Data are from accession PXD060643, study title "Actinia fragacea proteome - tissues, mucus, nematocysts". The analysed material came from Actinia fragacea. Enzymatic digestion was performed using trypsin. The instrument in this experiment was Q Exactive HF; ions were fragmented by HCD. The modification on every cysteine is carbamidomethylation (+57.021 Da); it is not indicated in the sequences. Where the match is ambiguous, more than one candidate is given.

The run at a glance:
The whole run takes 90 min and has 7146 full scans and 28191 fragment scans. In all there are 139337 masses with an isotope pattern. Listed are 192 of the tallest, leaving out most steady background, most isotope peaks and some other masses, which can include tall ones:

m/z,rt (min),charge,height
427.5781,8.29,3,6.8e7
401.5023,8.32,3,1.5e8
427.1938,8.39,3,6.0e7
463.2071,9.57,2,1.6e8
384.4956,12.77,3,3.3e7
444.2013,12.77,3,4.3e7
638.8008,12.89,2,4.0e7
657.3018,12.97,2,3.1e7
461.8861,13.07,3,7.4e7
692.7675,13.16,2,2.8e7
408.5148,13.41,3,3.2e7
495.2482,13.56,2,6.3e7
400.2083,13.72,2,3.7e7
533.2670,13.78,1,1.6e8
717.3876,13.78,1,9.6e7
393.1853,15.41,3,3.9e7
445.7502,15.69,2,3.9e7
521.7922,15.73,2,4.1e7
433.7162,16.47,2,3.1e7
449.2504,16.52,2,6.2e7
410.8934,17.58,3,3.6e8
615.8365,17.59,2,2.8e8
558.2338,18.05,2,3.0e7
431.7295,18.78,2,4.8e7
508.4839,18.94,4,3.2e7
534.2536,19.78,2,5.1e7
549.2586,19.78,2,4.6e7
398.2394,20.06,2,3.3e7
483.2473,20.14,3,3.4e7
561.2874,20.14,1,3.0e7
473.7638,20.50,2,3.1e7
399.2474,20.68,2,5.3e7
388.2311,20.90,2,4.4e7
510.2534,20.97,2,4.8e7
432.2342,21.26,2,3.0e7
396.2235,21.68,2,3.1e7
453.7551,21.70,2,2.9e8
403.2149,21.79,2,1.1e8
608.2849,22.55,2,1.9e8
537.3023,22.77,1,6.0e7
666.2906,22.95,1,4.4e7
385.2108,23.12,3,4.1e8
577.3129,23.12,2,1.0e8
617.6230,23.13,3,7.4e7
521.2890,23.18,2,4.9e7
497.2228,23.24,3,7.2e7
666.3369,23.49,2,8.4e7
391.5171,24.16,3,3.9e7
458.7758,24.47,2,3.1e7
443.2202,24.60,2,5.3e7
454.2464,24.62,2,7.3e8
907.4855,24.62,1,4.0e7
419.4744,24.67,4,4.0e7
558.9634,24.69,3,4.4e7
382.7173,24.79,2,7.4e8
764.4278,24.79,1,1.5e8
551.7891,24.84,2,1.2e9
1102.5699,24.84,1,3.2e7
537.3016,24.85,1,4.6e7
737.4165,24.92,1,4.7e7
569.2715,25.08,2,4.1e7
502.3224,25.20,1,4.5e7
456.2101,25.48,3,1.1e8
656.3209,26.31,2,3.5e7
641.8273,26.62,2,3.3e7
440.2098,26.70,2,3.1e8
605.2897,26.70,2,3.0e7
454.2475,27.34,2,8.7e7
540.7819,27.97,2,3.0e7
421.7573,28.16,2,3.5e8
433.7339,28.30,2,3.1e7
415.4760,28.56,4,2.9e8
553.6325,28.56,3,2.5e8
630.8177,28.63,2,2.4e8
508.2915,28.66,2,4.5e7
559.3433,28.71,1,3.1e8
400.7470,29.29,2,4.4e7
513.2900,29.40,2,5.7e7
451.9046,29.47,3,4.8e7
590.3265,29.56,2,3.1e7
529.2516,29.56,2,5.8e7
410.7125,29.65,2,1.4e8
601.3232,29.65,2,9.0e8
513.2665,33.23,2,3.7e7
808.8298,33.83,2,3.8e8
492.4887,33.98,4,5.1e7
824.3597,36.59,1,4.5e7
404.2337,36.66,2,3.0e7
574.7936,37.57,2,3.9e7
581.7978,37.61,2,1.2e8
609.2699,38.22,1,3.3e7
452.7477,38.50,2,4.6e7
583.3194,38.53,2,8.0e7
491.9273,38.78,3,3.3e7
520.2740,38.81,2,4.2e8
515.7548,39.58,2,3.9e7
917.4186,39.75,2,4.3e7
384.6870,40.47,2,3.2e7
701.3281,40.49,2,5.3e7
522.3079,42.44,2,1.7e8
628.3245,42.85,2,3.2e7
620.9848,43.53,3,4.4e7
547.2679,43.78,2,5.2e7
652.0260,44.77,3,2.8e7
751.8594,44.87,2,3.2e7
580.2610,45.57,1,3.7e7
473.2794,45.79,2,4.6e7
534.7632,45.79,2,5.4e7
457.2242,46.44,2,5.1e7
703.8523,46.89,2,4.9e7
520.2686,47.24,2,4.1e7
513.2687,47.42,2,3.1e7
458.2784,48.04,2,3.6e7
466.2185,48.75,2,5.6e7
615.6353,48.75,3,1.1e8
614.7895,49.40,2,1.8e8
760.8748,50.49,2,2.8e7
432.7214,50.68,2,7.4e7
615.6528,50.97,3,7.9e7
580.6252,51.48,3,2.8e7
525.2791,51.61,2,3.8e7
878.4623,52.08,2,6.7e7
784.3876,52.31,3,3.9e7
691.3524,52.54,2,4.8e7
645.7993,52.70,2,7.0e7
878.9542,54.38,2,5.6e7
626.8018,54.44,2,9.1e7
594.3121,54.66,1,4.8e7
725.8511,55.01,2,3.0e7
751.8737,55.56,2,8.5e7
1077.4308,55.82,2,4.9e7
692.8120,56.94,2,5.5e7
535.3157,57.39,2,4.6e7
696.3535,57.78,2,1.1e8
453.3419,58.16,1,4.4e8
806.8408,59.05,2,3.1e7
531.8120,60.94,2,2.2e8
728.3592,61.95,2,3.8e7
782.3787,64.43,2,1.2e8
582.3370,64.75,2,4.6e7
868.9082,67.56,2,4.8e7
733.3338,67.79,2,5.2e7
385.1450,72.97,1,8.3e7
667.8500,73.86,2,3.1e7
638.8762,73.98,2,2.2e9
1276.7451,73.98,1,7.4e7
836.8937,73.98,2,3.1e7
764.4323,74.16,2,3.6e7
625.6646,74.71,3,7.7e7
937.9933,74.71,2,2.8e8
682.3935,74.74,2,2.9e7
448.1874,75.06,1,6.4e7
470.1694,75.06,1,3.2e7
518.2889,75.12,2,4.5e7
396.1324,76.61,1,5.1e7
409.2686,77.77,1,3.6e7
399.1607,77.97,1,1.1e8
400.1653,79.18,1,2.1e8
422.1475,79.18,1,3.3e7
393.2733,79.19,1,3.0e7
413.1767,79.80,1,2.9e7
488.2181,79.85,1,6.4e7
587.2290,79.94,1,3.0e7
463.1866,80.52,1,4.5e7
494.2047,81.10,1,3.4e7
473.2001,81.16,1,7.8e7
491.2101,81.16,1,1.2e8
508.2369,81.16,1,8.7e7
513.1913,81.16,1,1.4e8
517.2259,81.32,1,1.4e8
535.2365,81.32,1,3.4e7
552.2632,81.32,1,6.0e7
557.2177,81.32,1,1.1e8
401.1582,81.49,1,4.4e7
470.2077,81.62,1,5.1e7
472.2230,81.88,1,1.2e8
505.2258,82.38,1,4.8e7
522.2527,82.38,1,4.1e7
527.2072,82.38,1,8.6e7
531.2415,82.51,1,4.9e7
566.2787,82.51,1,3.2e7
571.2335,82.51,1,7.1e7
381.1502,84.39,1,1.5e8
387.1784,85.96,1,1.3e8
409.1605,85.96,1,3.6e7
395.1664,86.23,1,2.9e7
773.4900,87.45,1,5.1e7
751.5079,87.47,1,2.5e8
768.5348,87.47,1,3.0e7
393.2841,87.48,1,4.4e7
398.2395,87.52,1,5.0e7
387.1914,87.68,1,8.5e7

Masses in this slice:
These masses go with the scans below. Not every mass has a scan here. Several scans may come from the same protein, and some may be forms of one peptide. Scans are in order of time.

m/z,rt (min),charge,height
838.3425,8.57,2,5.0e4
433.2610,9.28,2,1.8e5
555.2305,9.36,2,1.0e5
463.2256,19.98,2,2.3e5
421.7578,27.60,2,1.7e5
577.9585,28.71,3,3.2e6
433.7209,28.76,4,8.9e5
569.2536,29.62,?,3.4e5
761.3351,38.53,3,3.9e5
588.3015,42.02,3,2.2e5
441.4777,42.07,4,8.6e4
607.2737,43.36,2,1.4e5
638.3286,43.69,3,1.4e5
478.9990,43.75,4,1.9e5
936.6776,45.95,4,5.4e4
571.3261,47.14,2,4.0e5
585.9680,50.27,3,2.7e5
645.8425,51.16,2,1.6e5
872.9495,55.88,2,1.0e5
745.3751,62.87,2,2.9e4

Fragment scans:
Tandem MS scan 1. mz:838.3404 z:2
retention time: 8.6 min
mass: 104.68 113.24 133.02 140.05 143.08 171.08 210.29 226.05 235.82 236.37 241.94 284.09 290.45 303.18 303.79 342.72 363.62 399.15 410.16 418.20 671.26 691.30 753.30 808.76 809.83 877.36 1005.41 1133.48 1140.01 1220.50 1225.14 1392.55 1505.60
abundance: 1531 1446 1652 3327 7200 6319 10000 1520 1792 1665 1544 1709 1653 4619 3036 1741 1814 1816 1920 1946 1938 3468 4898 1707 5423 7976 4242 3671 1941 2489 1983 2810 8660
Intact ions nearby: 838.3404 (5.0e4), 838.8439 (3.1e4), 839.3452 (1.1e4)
Top hit: GP[+15.9949]P[+15.9949]GDSGAQGESGEDGAR 90%
Protein: Collagen alpha-1(I) chain-like (LOC116295454, A0A6P8I2P7, Actinia tenebrosa)
Peak labels:
143.08: a2+
171.08: b2+
303.18: y3+
399.15: internal P[+15.9949]P[+15.9949]GD
418.20: y4+
671.26: b8+
691.30: y7+
753.30: y16++
809.83: y17++
877.36: y9+
1005.41: y10+
1133.48: y12+
1220.50: y13+
1392.55: y15+
1505.60: y16+

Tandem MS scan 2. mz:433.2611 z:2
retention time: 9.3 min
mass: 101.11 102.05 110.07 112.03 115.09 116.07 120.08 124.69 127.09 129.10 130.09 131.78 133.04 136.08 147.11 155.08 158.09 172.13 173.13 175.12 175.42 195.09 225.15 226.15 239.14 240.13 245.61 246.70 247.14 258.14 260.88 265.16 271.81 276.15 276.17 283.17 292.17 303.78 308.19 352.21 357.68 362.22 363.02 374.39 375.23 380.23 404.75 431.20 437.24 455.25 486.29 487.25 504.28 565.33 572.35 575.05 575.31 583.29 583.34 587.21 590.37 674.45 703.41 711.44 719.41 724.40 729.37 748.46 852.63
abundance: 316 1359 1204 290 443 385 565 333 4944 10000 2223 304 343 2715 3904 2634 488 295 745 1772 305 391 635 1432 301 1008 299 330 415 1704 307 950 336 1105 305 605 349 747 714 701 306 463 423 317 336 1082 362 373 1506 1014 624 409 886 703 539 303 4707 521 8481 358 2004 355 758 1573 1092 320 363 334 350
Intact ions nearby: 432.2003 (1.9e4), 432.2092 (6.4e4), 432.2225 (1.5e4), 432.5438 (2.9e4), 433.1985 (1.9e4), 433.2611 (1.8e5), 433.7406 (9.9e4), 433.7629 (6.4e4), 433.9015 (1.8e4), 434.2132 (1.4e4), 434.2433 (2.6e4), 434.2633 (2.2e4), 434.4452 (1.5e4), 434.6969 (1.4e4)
Top hit: GPKPPIEK 99%
Protein: Gelsolin-like protein 1 isoform X1 (LOC116300252, A0A6P8IE70, Actinia tenebrosa)
Peak labels:
101.11: imm K
102.05: imm E
127.09: a2+
129.10: y1-H2O+
130.09: y1-NH3+
147.11: y1+
155.08: b2+
226.15: internal PK
239.14: b5++
258.14: y2-H2O+
265.16: b3-H2O+
276.15: y2+
283.17: b3+
308.19: internal PPI
362.22: b4-H2O+
380.23: b4+
404.75: y7++
437.24: internal PPIE
486.29: y4+
565.33: y5-H2O+
572.35: b6-H2O+
583.34: y5+
590.37: b6+
711.44: y6+
719.41: b7+

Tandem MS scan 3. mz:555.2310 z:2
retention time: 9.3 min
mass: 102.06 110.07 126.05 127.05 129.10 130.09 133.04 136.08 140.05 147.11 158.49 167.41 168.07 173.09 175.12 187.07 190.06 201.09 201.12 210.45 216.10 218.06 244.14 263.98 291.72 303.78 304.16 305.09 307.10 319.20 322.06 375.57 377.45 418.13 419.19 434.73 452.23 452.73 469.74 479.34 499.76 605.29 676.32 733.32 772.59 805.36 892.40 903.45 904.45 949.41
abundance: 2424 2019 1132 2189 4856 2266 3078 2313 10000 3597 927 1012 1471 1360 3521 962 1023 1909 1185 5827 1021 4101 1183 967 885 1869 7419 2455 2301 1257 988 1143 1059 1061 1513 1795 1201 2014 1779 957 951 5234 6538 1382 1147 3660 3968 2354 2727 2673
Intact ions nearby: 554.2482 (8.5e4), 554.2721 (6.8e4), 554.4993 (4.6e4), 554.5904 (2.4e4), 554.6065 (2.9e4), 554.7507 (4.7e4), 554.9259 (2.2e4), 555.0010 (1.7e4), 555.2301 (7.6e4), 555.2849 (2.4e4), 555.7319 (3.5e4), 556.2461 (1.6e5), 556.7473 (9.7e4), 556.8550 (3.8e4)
Top hit: CGSEASVDER 99%
Protein: Gelsolin-like protein 1 isoform X1 (LOC116300252, A0A6P8IE70, Actinia tenebrosa)
Peak labels:
102.06: imm E
133.04: a1+
175.12: y1+
190.06: a2+
218.06: b2+
304.16: y2+
305.09: b3+
419.19: y3+
605.29: y5+
676.32: y6+
805.36: y7+
892.40: y8+
949.41: y9+

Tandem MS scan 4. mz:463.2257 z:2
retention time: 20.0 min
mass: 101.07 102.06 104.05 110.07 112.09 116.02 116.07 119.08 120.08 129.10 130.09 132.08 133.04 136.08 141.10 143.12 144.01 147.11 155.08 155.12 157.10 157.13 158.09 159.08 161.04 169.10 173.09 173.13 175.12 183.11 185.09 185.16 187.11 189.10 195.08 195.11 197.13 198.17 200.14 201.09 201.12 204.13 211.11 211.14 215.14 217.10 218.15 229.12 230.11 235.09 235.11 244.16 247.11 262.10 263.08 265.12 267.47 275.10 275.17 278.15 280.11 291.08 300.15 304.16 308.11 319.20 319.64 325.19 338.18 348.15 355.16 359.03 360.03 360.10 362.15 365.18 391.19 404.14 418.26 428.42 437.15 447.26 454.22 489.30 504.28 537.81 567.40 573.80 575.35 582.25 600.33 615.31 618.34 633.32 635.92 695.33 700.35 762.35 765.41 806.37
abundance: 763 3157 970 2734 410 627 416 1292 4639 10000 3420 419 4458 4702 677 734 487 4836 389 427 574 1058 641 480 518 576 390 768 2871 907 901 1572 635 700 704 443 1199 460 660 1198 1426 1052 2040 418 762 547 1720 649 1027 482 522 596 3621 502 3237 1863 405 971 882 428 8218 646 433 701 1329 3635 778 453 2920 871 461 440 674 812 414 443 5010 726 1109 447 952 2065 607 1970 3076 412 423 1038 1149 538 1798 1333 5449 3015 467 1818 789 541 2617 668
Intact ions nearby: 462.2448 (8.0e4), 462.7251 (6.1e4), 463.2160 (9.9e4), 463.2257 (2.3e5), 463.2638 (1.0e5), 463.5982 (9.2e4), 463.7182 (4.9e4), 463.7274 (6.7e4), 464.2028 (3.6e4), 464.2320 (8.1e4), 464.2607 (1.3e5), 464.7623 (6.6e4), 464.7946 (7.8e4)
Top hit: CFEAVTAK 99%
Protein: Uncharacterized protein LOC116302554 (LOC116302554, A0A6P8IME2, Actinia tenebrosa)
Peak labels:
102.06: imm E
120.08: imm F
129.10: y1-H2O+
130.09: y1-NH3+
133.04: a1+
147.11: y1+
200.14: y2-H2O+
201.12: y2-NH3+
218.15: y2+
280.11: a2+
300.15: internal EAV
308.11: b2+
319.20: y3+
348.15: internal FEA
418.26: y4+
437.15: b3+
454.22: precursor-H2O++
489.30: y5+
600.33: y6-H2O+
618.34: y6+
765.41: y7+

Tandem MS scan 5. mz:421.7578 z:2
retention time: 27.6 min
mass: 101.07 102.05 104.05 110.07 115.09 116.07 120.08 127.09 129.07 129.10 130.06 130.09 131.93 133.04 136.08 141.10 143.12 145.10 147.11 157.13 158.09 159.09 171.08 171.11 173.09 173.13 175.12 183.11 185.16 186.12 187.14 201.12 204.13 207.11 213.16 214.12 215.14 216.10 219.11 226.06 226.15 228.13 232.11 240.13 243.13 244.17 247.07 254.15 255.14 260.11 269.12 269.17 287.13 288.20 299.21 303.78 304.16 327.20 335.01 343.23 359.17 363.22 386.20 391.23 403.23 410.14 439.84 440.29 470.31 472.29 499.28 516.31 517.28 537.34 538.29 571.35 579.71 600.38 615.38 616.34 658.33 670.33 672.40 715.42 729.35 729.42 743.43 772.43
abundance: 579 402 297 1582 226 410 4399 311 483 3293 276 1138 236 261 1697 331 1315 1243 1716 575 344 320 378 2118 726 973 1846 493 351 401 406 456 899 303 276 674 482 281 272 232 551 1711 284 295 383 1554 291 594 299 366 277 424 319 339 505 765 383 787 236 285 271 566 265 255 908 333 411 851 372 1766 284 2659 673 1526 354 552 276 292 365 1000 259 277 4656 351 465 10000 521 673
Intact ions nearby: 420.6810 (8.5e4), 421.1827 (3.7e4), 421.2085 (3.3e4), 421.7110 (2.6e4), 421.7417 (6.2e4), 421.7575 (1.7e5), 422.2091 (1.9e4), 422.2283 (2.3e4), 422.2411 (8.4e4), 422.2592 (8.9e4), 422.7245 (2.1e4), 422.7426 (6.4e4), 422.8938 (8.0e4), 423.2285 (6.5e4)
Top hit: IGGVLVER 99%
Protein: Prefoldin subunit 2-like (LOC116291825, A0A6P8HEP8, Actinia tenebrosa)
Peak labels:
102.05: imm E
143.12: a2+
158.09: y1-NH3+
171.11: b2+
175.12: y1+
214.12: internal GGV
228.13: b3+
287.13: y2-NH3+
299.21: a4+
304.16: y2+
327.20: b4+
386.20: y3-NH3+
403.23: y3+
440.29: b5+
499.28: y4-NH3+
516.31: y4+
615.38: y5+
672.40: y6+
729.42: y7+

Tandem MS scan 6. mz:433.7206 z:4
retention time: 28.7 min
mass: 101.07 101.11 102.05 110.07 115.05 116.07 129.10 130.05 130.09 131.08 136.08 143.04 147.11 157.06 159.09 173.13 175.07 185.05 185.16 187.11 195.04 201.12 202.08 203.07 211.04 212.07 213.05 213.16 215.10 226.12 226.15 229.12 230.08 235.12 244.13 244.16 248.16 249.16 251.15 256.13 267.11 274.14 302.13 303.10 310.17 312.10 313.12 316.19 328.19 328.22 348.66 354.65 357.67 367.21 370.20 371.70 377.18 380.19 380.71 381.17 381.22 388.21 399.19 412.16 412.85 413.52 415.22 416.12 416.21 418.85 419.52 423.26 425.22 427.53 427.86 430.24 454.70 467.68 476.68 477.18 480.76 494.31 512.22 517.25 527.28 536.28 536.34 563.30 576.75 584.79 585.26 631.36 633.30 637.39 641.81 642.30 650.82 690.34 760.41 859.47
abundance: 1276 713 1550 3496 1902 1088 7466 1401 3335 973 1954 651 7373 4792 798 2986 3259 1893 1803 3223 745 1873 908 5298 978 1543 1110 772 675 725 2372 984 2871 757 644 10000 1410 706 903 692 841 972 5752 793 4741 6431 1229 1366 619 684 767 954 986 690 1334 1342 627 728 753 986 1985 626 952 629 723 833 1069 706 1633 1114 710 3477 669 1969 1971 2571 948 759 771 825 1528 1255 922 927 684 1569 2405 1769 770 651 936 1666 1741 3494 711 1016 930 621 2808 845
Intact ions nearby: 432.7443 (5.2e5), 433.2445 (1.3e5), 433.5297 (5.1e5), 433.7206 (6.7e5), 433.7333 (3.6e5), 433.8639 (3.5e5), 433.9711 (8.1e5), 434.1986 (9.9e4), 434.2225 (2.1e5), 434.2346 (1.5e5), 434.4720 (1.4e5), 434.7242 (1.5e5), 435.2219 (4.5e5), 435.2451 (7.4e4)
Top hit: SDVLDNQTVEHLHPK 99%
Protein: Gelsolin-like protein 1 isoform X1 (LOC116300252, A0A6P8IE70, Actinia tenebrosa)
Peak labels:
101.07: imm Q
101.11: imm K
102.05: imm E
110.07: imm H
129.10: y1-H2O+
130.09: y1-NH3+
147.11: y1+
175.07: a2+
185.05: b2-H2O+
203.07: b2+
226.15: y2-H2O+
244.16: y2+
274.14: a3+
302.13: b3+
316.19: y5++
328.19: internal DVL
371.70: y6-H2O++
380.19: internal EHL
380.71: y6++
381.22: y3+
388.21: internal HLH
415.22: b4+
430.24: y7++
480.76: y8++
494.31: y4+
517.25: internal EHLH
536.28: y9-NH3++
631.36: y5+
650.82: y11-NH3++
760.41: y6+
859.47: y7+

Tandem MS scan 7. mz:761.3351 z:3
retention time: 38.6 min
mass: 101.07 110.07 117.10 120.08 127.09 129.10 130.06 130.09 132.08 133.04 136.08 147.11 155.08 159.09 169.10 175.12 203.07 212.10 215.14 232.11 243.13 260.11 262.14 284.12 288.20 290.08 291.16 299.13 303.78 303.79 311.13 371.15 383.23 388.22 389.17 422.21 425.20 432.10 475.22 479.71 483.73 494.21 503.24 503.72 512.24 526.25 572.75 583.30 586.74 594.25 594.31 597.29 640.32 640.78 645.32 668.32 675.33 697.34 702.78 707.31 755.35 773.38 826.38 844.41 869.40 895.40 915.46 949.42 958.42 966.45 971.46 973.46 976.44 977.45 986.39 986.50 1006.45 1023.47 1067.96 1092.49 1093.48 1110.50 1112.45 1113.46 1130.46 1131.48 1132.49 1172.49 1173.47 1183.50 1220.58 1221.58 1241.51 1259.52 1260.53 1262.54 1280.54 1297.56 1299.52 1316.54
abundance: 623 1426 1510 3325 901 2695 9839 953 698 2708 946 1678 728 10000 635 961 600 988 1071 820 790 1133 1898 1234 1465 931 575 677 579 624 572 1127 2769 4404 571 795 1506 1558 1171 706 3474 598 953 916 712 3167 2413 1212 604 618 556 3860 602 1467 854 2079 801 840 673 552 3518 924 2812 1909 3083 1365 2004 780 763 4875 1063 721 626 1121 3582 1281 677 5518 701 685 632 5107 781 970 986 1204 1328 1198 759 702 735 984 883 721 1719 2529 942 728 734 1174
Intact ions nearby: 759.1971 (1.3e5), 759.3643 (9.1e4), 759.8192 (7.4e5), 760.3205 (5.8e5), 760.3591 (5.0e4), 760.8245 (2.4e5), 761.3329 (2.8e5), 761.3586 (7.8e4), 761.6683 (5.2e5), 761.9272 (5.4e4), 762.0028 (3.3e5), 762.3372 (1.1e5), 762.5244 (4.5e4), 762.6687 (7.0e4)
Top hit: FGIQHGGECWSGPNSAATYDK 99%
Protein: Uncharacterized protein LOC116302554 (LOC116302554, A0A6P8IME2, Actinia tenebrosa)
Peak labels:
101.07: imm Q
110.07: imm H
120.08: imm F
127.09: internal GP-CO
129.10: y1-H2O+
130.09: y1-NH3+
133.04: imm C(cam)
136.08: imm Y
147.11: y1+
155.08: internal GP
159.09: imm W
212.10: internal PN
262.14: y2+
290.08: internal EC
299.13: internal PNS
425.20: y3+
475.22: y9-NH3++
483.73: y9++
503.72: y10-NH3++
512.24: y10++
526.25: y4+
583.30: b5+
586.74: b10++
597.29: y5+
640.32: b6+
668.32: y6+
697.34: b7+
755.35: y7+
826.38: b8+
869.40: y8+
949.42: y9-NH3+
966.45: y9+
1006.45: y10-NH3+
1023.47: y10+
1067.96: y20++
1092.49: y11-H2O+
1093.48: y11-NH3+
1110.50: y11+
1172.49: b10+
1241.51: b11-H2O+
1259.52: b11+
1299.52: b12-NH3+
1316.54: b12+

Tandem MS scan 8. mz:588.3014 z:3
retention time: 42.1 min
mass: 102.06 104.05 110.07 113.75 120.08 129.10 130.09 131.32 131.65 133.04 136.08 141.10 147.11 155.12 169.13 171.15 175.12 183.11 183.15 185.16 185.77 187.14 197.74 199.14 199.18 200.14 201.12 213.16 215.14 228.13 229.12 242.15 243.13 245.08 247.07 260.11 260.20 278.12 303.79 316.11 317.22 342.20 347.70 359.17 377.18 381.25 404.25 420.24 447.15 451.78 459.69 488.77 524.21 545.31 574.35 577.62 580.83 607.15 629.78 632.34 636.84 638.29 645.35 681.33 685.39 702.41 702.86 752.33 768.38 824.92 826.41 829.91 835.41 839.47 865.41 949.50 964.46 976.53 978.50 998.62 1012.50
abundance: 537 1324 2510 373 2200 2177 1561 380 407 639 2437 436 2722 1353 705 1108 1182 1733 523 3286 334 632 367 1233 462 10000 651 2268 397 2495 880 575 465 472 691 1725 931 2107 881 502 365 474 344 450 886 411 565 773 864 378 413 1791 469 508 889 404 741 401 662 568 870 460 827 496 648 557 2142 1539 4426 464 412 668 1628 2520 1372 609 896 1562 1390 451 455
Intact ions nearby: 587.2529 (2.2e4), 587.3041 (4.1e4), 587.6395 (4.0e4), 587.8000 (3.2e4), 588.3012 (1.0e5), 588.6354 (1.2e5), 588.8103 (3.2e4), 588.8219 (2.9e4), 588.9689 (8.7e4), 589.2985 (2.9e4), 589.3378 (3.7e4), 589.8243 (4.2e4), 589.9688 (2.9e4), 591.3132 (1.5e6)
Top hit: NLMDEAIHHQGISGIK 99%
Protein: Vinculin (LOC116293823, A0A6P8HPZ5, Actinia tenebrosa)
Peak labels:
102.06: imm E
104.05: imm M
110.07: imm H
129.10: y1-H2O+
130.09: y1-NH3+
147.11: y1+
183.11: internal IS-H2O
200.14: a2+
201.12: internal IS
228.13: b2+
245.08: internal DE
247.07: internal MD
260.20: y2+
316.11: internal DEA
317.22: y3+
359.17: b3+
404.25: y4+
420.24: y8++
447.15: internal MDEA
488.77: y9++
545.31: y10++
574.35: y6+
580.83: y11++
645.35: y12++
685.39: y7-NH3+
702.41: y7+
702.86: y13++
768.38: y14++
824.92: y15++
839.47: y8+
976.53: y9+

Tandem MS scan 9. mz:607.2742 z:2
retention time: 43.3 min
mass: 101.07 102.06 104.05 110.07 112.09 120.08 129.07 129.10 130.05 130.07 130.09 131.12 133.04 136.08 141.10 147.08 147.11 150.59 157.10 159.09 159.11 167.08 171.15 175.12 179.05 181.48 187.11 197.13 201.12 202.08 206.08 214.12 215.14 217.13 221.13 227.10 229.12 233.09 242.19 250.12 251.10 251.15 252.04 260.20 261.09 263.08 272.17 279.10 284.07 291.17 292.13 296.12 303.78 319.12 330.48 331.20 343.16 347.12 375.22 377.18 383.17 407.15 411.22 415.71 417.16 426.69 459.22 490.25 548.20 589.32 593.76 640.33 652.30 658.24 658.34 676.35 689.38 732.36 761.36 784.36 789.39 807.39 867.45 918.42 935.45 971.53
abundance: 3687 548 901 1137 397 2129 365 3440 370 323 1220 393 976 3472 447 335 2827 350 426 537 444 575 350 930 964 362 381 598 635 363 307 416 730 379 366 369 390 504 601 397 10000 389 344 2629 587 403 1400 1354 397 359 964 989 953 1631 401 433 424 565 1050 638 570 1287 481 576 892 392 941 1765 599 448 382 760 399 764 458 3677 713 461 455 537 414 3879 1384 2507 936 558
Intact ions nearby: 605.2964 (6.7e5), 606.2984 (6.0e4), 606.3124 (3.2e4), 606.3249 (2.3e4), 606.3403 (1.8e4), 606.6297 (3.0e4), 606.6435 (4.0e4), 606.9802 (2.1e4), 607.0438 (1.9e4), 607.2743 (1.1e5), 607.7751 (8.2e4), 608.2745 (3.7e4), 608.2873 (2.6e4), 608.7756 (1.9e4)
Top hit: DYQMSVDDLK 99%
Protein: Uncharacterized protein LOC116302625 (LOC116302625, A0A6P8IM05, Actinia tenebrosa)
Peak labels:
101.07: imm Q
104.05: imm M
129.10: y1-H2O+
130.09: y1-NH3+
136.08: imm Y
147.11: y1+
159.11: internal SV-CO
187.11: internal SV
201.12: internal DL-CO
229.12: internal DL
242.19: y2-H2O+
251.10: a2+
260.20: y2+
261.09: b2-H2O+
279.10: b2+
292.13: internal YQ
375.22: y3+
407.15: b3+
417.16: internal SVDD
459.22: y8-H2O++
490.25: y4+
589.32: y5+
658.34: y6-H2O+
676.35: y6+
789.39: y7-H2O+
807.39: y7+
918.42: y8-NH3+
935.45: y8+

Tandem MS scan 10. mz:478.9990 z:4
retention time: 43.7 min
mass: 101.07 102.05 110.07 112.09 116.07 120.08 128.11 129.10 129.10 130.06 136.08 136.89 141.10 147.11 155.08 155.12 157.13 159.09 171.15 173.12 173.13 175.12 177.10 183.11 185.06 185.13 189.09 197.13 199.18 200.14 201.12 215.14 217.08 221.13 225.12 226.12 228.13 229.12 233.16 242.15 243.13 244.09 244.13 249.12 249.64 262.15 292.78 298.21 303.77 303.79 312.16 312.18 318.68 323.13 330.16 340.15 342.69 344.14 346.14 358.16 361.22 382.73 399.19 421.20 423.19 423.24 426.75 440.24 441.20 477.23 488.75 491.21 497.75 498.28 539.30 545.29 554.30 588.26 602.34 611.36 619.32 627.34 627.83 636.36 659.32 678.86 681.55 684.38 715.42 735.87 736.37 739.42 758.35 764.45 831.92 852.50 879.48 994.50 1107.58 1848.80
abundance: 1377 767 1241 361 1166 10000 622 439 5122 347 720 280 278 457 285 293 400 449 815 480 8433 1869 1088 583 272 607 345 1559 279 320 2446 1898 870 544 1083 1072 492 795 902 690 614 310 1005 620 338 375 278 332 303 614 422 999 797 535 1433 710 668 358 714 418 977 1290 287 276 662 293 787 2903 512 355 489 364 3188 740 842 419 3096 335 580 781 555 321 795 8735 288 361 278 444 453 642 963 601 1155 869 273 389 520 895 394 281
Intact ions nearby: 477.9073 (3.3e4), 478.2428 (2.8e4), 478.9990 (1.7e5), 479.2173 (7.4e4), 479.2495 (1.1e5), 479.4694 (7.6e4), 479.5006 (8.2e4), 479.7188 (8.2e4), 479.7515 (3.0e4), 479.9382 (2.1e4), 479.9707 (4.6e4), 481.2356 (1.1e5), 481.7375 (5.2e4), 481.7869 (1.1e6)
Top hit: TVELDTFLN[+0.9840]DKPVQHR 99%
Protein: Gelsolin-like protein 1 isoform X1 (LOC116300252, A0A6P8IE70, Actinia tenebrosa)
Peak labels:
101.07: imm Q
102.05: imm E
110.07: imm H
112.09: imm R-NH3
120.08: imm F
173.13: a2+
175.12: y1+
183.11: b2-H2O+
189.09: internal DT-CO
197.13: internal PV
200.14: internal VQ-CO
201.12: b2+
215.14: internal EL-CO
217.08: internal DT
221.13: internal TF-CO
225.12: internal EL-H2O
228.13: internal VQ
229.12: internal VE
243.13: internal EL
244.13: internal DK
249.12: internal TF
312.16: b3-H2O+
312.18: y2+
318.68: y5++
330.16: b3+
340.15: internal ELD-H2O
344.14: internal LN[+0.9840]D
358.16: internal ELD
382.73: y6++
440.24: y3+
477.23: internal LDTF
488.75: y8-H2O++
491.21: internal FLN[+0.9840]D
497.75: y8++
539.30: y4+
545.29: y9-H2O++
554.30: y9++
619.32: y5-NH3+
627.83: y10++
636.36: y5+
659.32: b6+
735.87: y12++
736.37: y12++ M+1
764.45: y6+
879.48: y7+
994.50: y8+
1107.58: y9+

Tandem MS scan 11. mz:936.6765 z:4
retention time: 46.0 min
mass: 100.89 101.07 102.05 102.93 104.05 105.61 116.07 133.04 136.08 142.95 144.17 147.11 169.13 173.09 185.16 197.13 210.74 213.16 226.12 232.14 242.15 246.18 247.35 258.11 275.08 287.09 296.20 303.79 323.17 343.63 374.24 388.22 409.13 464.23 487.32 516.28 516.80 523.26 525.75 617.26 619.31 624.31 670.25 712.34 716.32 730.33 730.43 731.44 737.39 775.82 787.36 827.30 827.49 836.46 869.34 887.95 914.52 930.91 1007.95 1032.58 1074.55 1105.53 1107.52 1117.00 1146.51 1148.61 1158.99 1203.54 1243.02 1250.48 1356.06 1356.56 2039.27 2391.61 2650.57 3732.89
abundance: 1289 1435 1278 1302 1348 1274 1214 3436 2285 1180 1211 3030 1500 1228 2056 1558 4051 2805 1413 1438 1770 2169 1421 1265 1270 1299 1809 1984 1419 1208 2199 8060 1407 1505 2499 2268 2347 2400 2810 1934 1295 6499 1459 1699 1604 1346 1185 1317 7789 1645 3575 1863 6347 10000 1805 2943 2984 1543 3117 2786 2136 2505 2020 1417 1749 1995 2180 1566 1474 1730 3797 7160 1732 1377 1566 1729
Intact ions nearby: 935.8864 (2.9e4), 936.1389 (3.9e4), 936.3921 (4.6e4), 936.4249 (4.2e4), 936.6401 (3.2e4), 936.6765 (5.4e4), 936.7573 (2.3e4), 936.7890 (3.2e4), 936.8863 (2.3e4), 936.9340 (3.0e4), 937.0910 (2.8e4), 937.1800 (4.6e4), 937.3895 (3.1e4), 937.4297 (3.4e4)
Top hit: unassigned

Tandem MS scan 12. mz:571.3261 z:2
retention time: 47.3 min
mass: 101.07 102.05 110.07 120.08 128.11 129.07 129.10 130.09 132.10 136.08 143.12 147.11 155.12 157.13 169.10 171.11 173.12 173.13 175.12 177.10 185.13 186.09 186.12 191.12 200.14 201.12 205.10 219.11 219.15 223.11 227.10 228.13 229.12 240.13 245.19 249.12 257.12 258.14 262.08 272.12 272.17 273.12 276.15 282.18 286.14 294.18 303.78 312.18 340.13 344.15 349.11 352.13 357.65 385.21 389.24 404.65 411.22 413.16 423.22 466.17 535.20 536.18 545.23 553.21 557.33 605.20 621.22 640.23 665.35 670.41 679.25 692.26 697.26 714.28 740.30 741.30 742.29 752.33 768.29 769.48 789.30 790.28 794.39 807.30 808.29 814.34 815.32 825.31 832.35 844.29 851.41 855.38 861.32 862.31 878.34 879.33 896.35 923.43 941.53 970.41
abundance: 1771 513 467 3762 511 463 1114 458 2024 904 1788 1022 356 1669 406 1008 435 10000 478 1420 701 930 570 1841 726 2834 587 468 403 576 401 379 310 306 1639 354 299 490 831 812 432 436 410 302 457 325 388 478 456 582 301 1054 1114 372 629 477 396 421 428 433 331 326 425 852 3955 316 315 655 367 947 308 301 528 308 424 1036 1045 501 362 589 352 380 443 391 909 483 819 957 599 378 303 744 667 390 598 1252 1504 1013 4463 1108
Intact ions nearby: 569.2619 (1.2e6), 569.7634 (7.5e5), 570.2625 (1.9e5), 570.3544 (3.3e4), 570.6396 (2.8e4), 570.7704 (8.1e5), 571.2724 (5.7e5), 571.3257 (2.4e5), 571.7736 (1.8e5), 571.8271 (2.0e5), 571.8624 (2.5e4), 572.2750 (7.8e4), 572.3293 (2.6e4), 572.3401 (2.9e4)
Top hit: TVGDVLPALEK 99%
Protein: Prefoldin subunit 2-like (LOC116291825, A0A6P8HEP8, Actinia tenebrosa)
Peak labels:
102.05: imm E
129.10: y1-H2O+
130.09: y1-NH3+
147.11: y1+
173.13: a2+
201.12: b2+
240.13: b3-H2O+
258.14: b3+
272.12: internal VGD
276.15: y2+
282.18: internal LPA
385.21: internal GDVL
389.24: y3+
411.22: internal PALE
557.33: y5+
670.41: y6+
769.48: y7+
941.53: y9+

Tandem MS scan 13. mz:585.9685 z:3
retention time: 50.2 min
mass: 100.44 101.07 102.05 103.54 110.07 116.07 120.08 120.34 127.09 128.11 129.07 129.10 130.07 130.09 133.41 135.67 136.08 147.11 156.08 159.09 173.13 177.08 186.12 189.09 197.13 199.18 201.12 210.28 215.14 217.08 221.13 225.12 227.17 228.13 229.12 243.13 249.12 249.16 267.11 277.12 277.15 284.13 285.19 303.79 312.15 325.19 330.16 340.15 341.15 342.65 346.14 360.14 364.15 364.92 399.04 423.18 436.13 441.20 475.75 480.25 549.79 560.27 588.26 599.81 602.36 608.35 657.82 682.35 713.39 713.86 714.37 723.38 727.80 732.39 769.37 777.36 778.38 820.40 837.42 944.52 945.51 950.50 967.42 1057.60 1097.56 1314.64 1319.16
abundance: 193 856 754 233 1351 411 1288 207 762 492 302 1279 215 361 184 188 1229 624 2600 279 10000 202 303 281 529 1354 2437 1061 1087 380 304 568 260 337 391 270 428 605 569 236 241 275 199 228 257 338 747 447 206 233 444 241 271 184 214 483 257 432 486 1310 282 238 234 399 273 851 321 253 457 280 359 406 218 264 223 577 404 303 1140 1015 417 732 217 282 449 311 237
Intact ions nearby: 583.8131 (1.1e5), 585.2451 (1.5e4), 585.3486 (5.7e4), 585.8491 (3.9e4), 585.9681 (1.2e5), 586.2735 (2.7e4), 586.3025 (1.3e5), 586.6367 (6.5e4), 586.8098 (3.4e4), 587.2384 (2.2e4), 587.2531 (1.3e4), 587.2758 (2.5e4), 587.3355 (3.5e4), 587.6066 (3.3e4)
Relative to scan 10, this peptide measures about 157.08 Da lighter. Recurring here: scan 10's b2+ and b3+. Shifted by that mass, divided by the ion's charge: scan 10's y8+ to 837.42 (y7+ here), y9+ to 950.50 (y8+ here), y9++ to 475.75 (y8++ here).
Top hit: TVELDTFLNDKPVQH 99%
Protein: Gelsolin-like protein 1 isoform X1 (LOC116300252, A0A6P8IE70, Actinia tenebrosa)
Peak labels:
101.07: imm Q
102.05: imm E
110.07: imm H
120.08: imm F
156.08: y1+
173.13: a2+
189.09: internal DT-CO
197.13: internal PV
201.12: b2+
215.14: internal EL-CO
217.08: internal DT
221.13: internal TF-CO
225.12: internal EL-H2O
228.13: internal LN
229.12: internal VE
243.13: internal EL
249.12: internal TF
267.11: y2-NH3+
284.13: y2+
312.15: b3-H2O+
325.19: internal PVQ
330.16: b3+
346.14: internal DTF-H2O
364.15: internal DTF
475.75: y8++
480.25: y4+
599.81: y10++
608.35: y5+
713.86: y12++
714.37: y12++ M+1
723.38: y6+
769.37: y13-H2O++
778.38: y13++
820.40: y7-NH3+
837.42: y7+
950.50: y8+
1097.56: y9+

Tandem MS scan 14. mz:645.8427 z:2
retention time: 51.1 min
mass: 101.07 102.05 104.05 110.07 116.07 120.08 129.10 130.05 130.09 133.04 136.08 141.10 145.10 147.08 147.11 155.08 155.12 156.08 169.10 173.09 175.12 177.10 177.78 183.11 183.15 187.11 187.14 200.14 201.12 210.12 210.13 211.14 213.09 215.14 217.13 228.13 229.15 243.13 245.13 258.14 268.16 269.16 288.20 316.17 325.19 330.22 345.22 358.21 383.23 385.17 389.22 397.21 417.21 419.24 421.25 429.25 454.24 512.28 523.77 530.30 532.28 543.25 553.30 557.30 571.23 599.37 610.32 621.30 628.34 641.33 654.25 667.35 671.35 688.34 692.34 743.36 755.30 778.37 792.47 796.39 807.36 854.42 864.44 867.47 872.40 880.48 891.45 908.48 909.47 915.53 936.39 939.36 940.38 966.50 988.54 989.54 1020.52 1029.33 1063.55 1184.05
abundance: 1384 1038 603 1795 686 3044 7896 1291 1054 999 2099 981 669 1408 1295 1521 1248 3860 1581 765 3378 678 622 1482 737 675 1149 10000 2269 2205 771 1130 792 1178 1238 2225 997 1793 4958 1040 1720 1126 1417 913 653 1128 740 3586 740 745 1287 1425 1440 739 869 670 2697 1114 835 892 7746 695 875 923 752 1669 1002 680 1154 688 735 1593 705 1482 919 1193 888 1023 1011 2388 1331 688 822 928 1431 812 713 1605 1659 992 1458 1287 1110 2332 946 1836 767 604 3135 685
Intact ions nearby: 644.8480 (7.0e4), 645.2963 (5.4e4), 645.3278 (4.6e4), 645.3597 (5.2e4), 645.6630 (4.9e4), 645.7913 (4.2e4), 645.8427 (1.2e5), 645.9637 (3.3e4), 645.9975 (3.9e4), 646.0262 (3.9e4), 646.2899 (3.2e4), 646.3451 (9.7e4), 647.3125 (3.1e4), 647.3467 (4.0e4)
Top hit: NIPGIENVANLH 99%
Protein: Uncharacterized protein LOC116302625 (LOC116302625, A0A6P8IM05, Actinia tenebrosa)
Peak labels:
102.05: imm E
110.07: imm H
156.08: y1+
200.14: a2+
210.12: b2-H2O+
228.13: b2+
268.16: internal IPG
269.16: y2+
325.19: b3+
397.21: internal PGIE
454.24: y4+
523.77: y10-NH3++
532.28: y10++
553.30: y5+
610.32: internal PGIENV
667.35: y6+
778.37: y7-H2O+
796.39: y7+
880.48: a9+
891.45: b9-NH3+
908.48: b9+
909.47: y8+
966.50: y9+
1063.55: y10+

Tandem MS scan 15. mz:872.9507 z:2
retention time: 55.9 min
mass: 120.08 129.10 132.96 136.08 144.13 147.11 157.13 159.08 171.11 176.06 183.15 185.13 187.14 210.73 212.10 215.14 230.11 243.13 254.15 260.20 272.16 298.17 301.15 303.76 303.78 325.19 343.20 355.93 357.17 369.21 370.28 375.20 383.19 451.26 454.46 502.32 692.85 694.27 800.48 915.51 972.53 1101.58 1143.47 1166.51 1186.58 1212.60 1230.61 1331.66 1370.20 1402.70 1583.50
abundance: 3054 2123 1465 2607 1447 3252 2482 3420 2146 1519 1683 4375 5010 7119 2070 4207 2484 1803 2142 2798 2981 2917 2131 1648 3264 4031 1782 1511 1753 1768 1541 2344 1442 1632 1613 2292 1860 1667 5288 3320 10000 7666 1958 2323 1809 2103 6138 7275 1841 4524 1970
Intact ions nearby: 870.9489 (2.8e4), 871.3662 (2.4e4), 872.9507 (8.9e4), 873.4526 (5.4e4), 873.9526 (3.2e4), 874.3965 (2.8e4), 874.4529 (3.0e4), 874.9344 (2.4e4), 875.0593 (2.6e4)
Top hit: no peptide assigned

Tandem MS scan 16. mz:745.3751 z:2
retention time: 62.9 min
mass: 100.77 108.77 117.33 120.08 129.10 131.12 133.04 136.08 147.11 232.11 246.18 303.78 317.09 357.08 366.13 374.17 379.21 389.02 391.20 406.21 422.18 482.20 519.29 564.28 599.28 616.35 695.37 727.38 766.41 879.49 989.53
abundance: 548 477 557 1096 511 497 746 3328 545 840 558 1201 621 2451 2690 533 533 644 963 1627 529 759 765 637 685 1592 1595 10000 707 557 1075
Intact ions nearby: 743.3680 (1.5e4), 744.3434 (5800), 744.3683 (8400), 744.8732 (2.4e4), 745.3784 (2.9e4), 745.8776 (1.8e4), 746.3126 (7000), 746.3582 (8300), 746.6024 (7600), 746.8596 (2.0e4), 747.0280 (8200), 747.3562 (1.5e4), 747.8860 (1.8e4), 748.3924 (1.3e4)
Top hit: no peptide assigned

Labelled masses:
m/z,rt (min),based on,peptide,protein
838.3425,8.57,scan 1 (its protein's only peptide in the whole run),GP[+15.9949]P[+15.9949]GDSGAQGESGEDGAR,Collagen alpha-1(I) chain-like (A0A6P8I2P7) (rests on one peptide)
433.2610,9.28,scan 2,GPKPPIEK,Gelsolin-like protein 1 isoform X1 (A0A6P8IE70)
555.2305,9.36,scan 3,CGSEASVDER,Gelsolin-like protein 1 isoform X1 (A0A6P8IE70)
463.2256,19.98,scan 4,CFEAVTAK,Uncharacterized protein LOC116302554 (A0A6P8IME2)
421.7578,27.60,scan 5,IGGVLVER,Prefoldin subunit 2-like (A0A6P8HEP8)
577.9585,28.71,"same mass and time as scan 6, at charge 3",SDVLDNQTVEHLHPK,Gelsolin-like protein 1 isoform X1 (A0A6P8IE70)
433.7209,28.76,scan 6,SDVLDNQTVEHLHPK,Gelsolin-like protein 1 isoform X1 (A0A6P8IE70)
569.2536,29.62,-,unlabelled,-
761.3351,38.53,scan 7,FGIQHGGECWSGPNSAATYDK,Uncharacterized protein LOC116302554 (A0A6P8IME2)
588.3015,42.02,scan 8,NLMDEAIHHQGISGIK,Vinculin (A0A6P8HPZ5)
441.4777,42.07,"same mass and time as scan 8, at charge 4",NLMDEAIHHQGISGIK,Vinculin (A0A6P8HPZ5)
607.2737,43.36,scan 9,DYQMSVDDLK,Uncharacterized protein LOC116302625 (A0A6P8IM05)
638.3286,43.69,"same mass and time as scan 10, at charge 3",TVELDTFLN[+0.9840]DKPVQHR,Gelsolin-like protein 1 isoform X1 (A0A6P8IE70)
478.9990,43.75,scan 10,TVELDTFLN[+0.9840]DKPVQHR,Gelsolin-like protein 1 isoform X1 (A0A6P8IE70)
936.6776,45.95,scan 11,unlabelled,-
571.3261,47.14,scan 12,TVGDVLPALEK,Prefoldin subunit 2-like (A0A6P8HEP8)
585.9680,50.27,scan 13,TVELDTFLNDKPVQH,Gelsolin-like protein 1 isoform X1 (A0A6P8IE70)
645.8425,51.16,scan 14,NIPGIENVANLH,Uncharacterized protein LOC116302625 (A0A6P8IM05)
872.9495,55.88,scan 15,unlabelled,-
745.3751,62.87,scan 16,unlabelled,-

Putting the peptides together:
- Scans 2, 3, 6, 10 and 13: 5 peptides of Gelsolin-like protein 1 isoform X1 (LOC116300252, A0A6P8IE70, Actinia tenebrosa). These scans cover residues 114-129, 238-252, 270-277 and 323-332 of its 369 residues.
- Scans 4 and 7: 2 peptides of Uncharacterized protein LOC116302554 (LOC116302554, A0A6P8IME2, Actinia tenebrosa). These scans cover residues 426-446 and 591-598 of its 645 residues.
- Scans 5 and 12: 2 peptides of Prefoldin subunit 2-like (LOC116291825, A0A6P8HEP8, Actinia tenebrosa). These scans cover residues 69-87 of its 151 residues.
- Scans 9 and 14: 2 peptides of Uncharacterized protein LOC116302625 (LOC116302625, A0A6P8IM05, Actinia tenebrosa). These scans cover residues 114-123 and 213-224 of its 286 residues.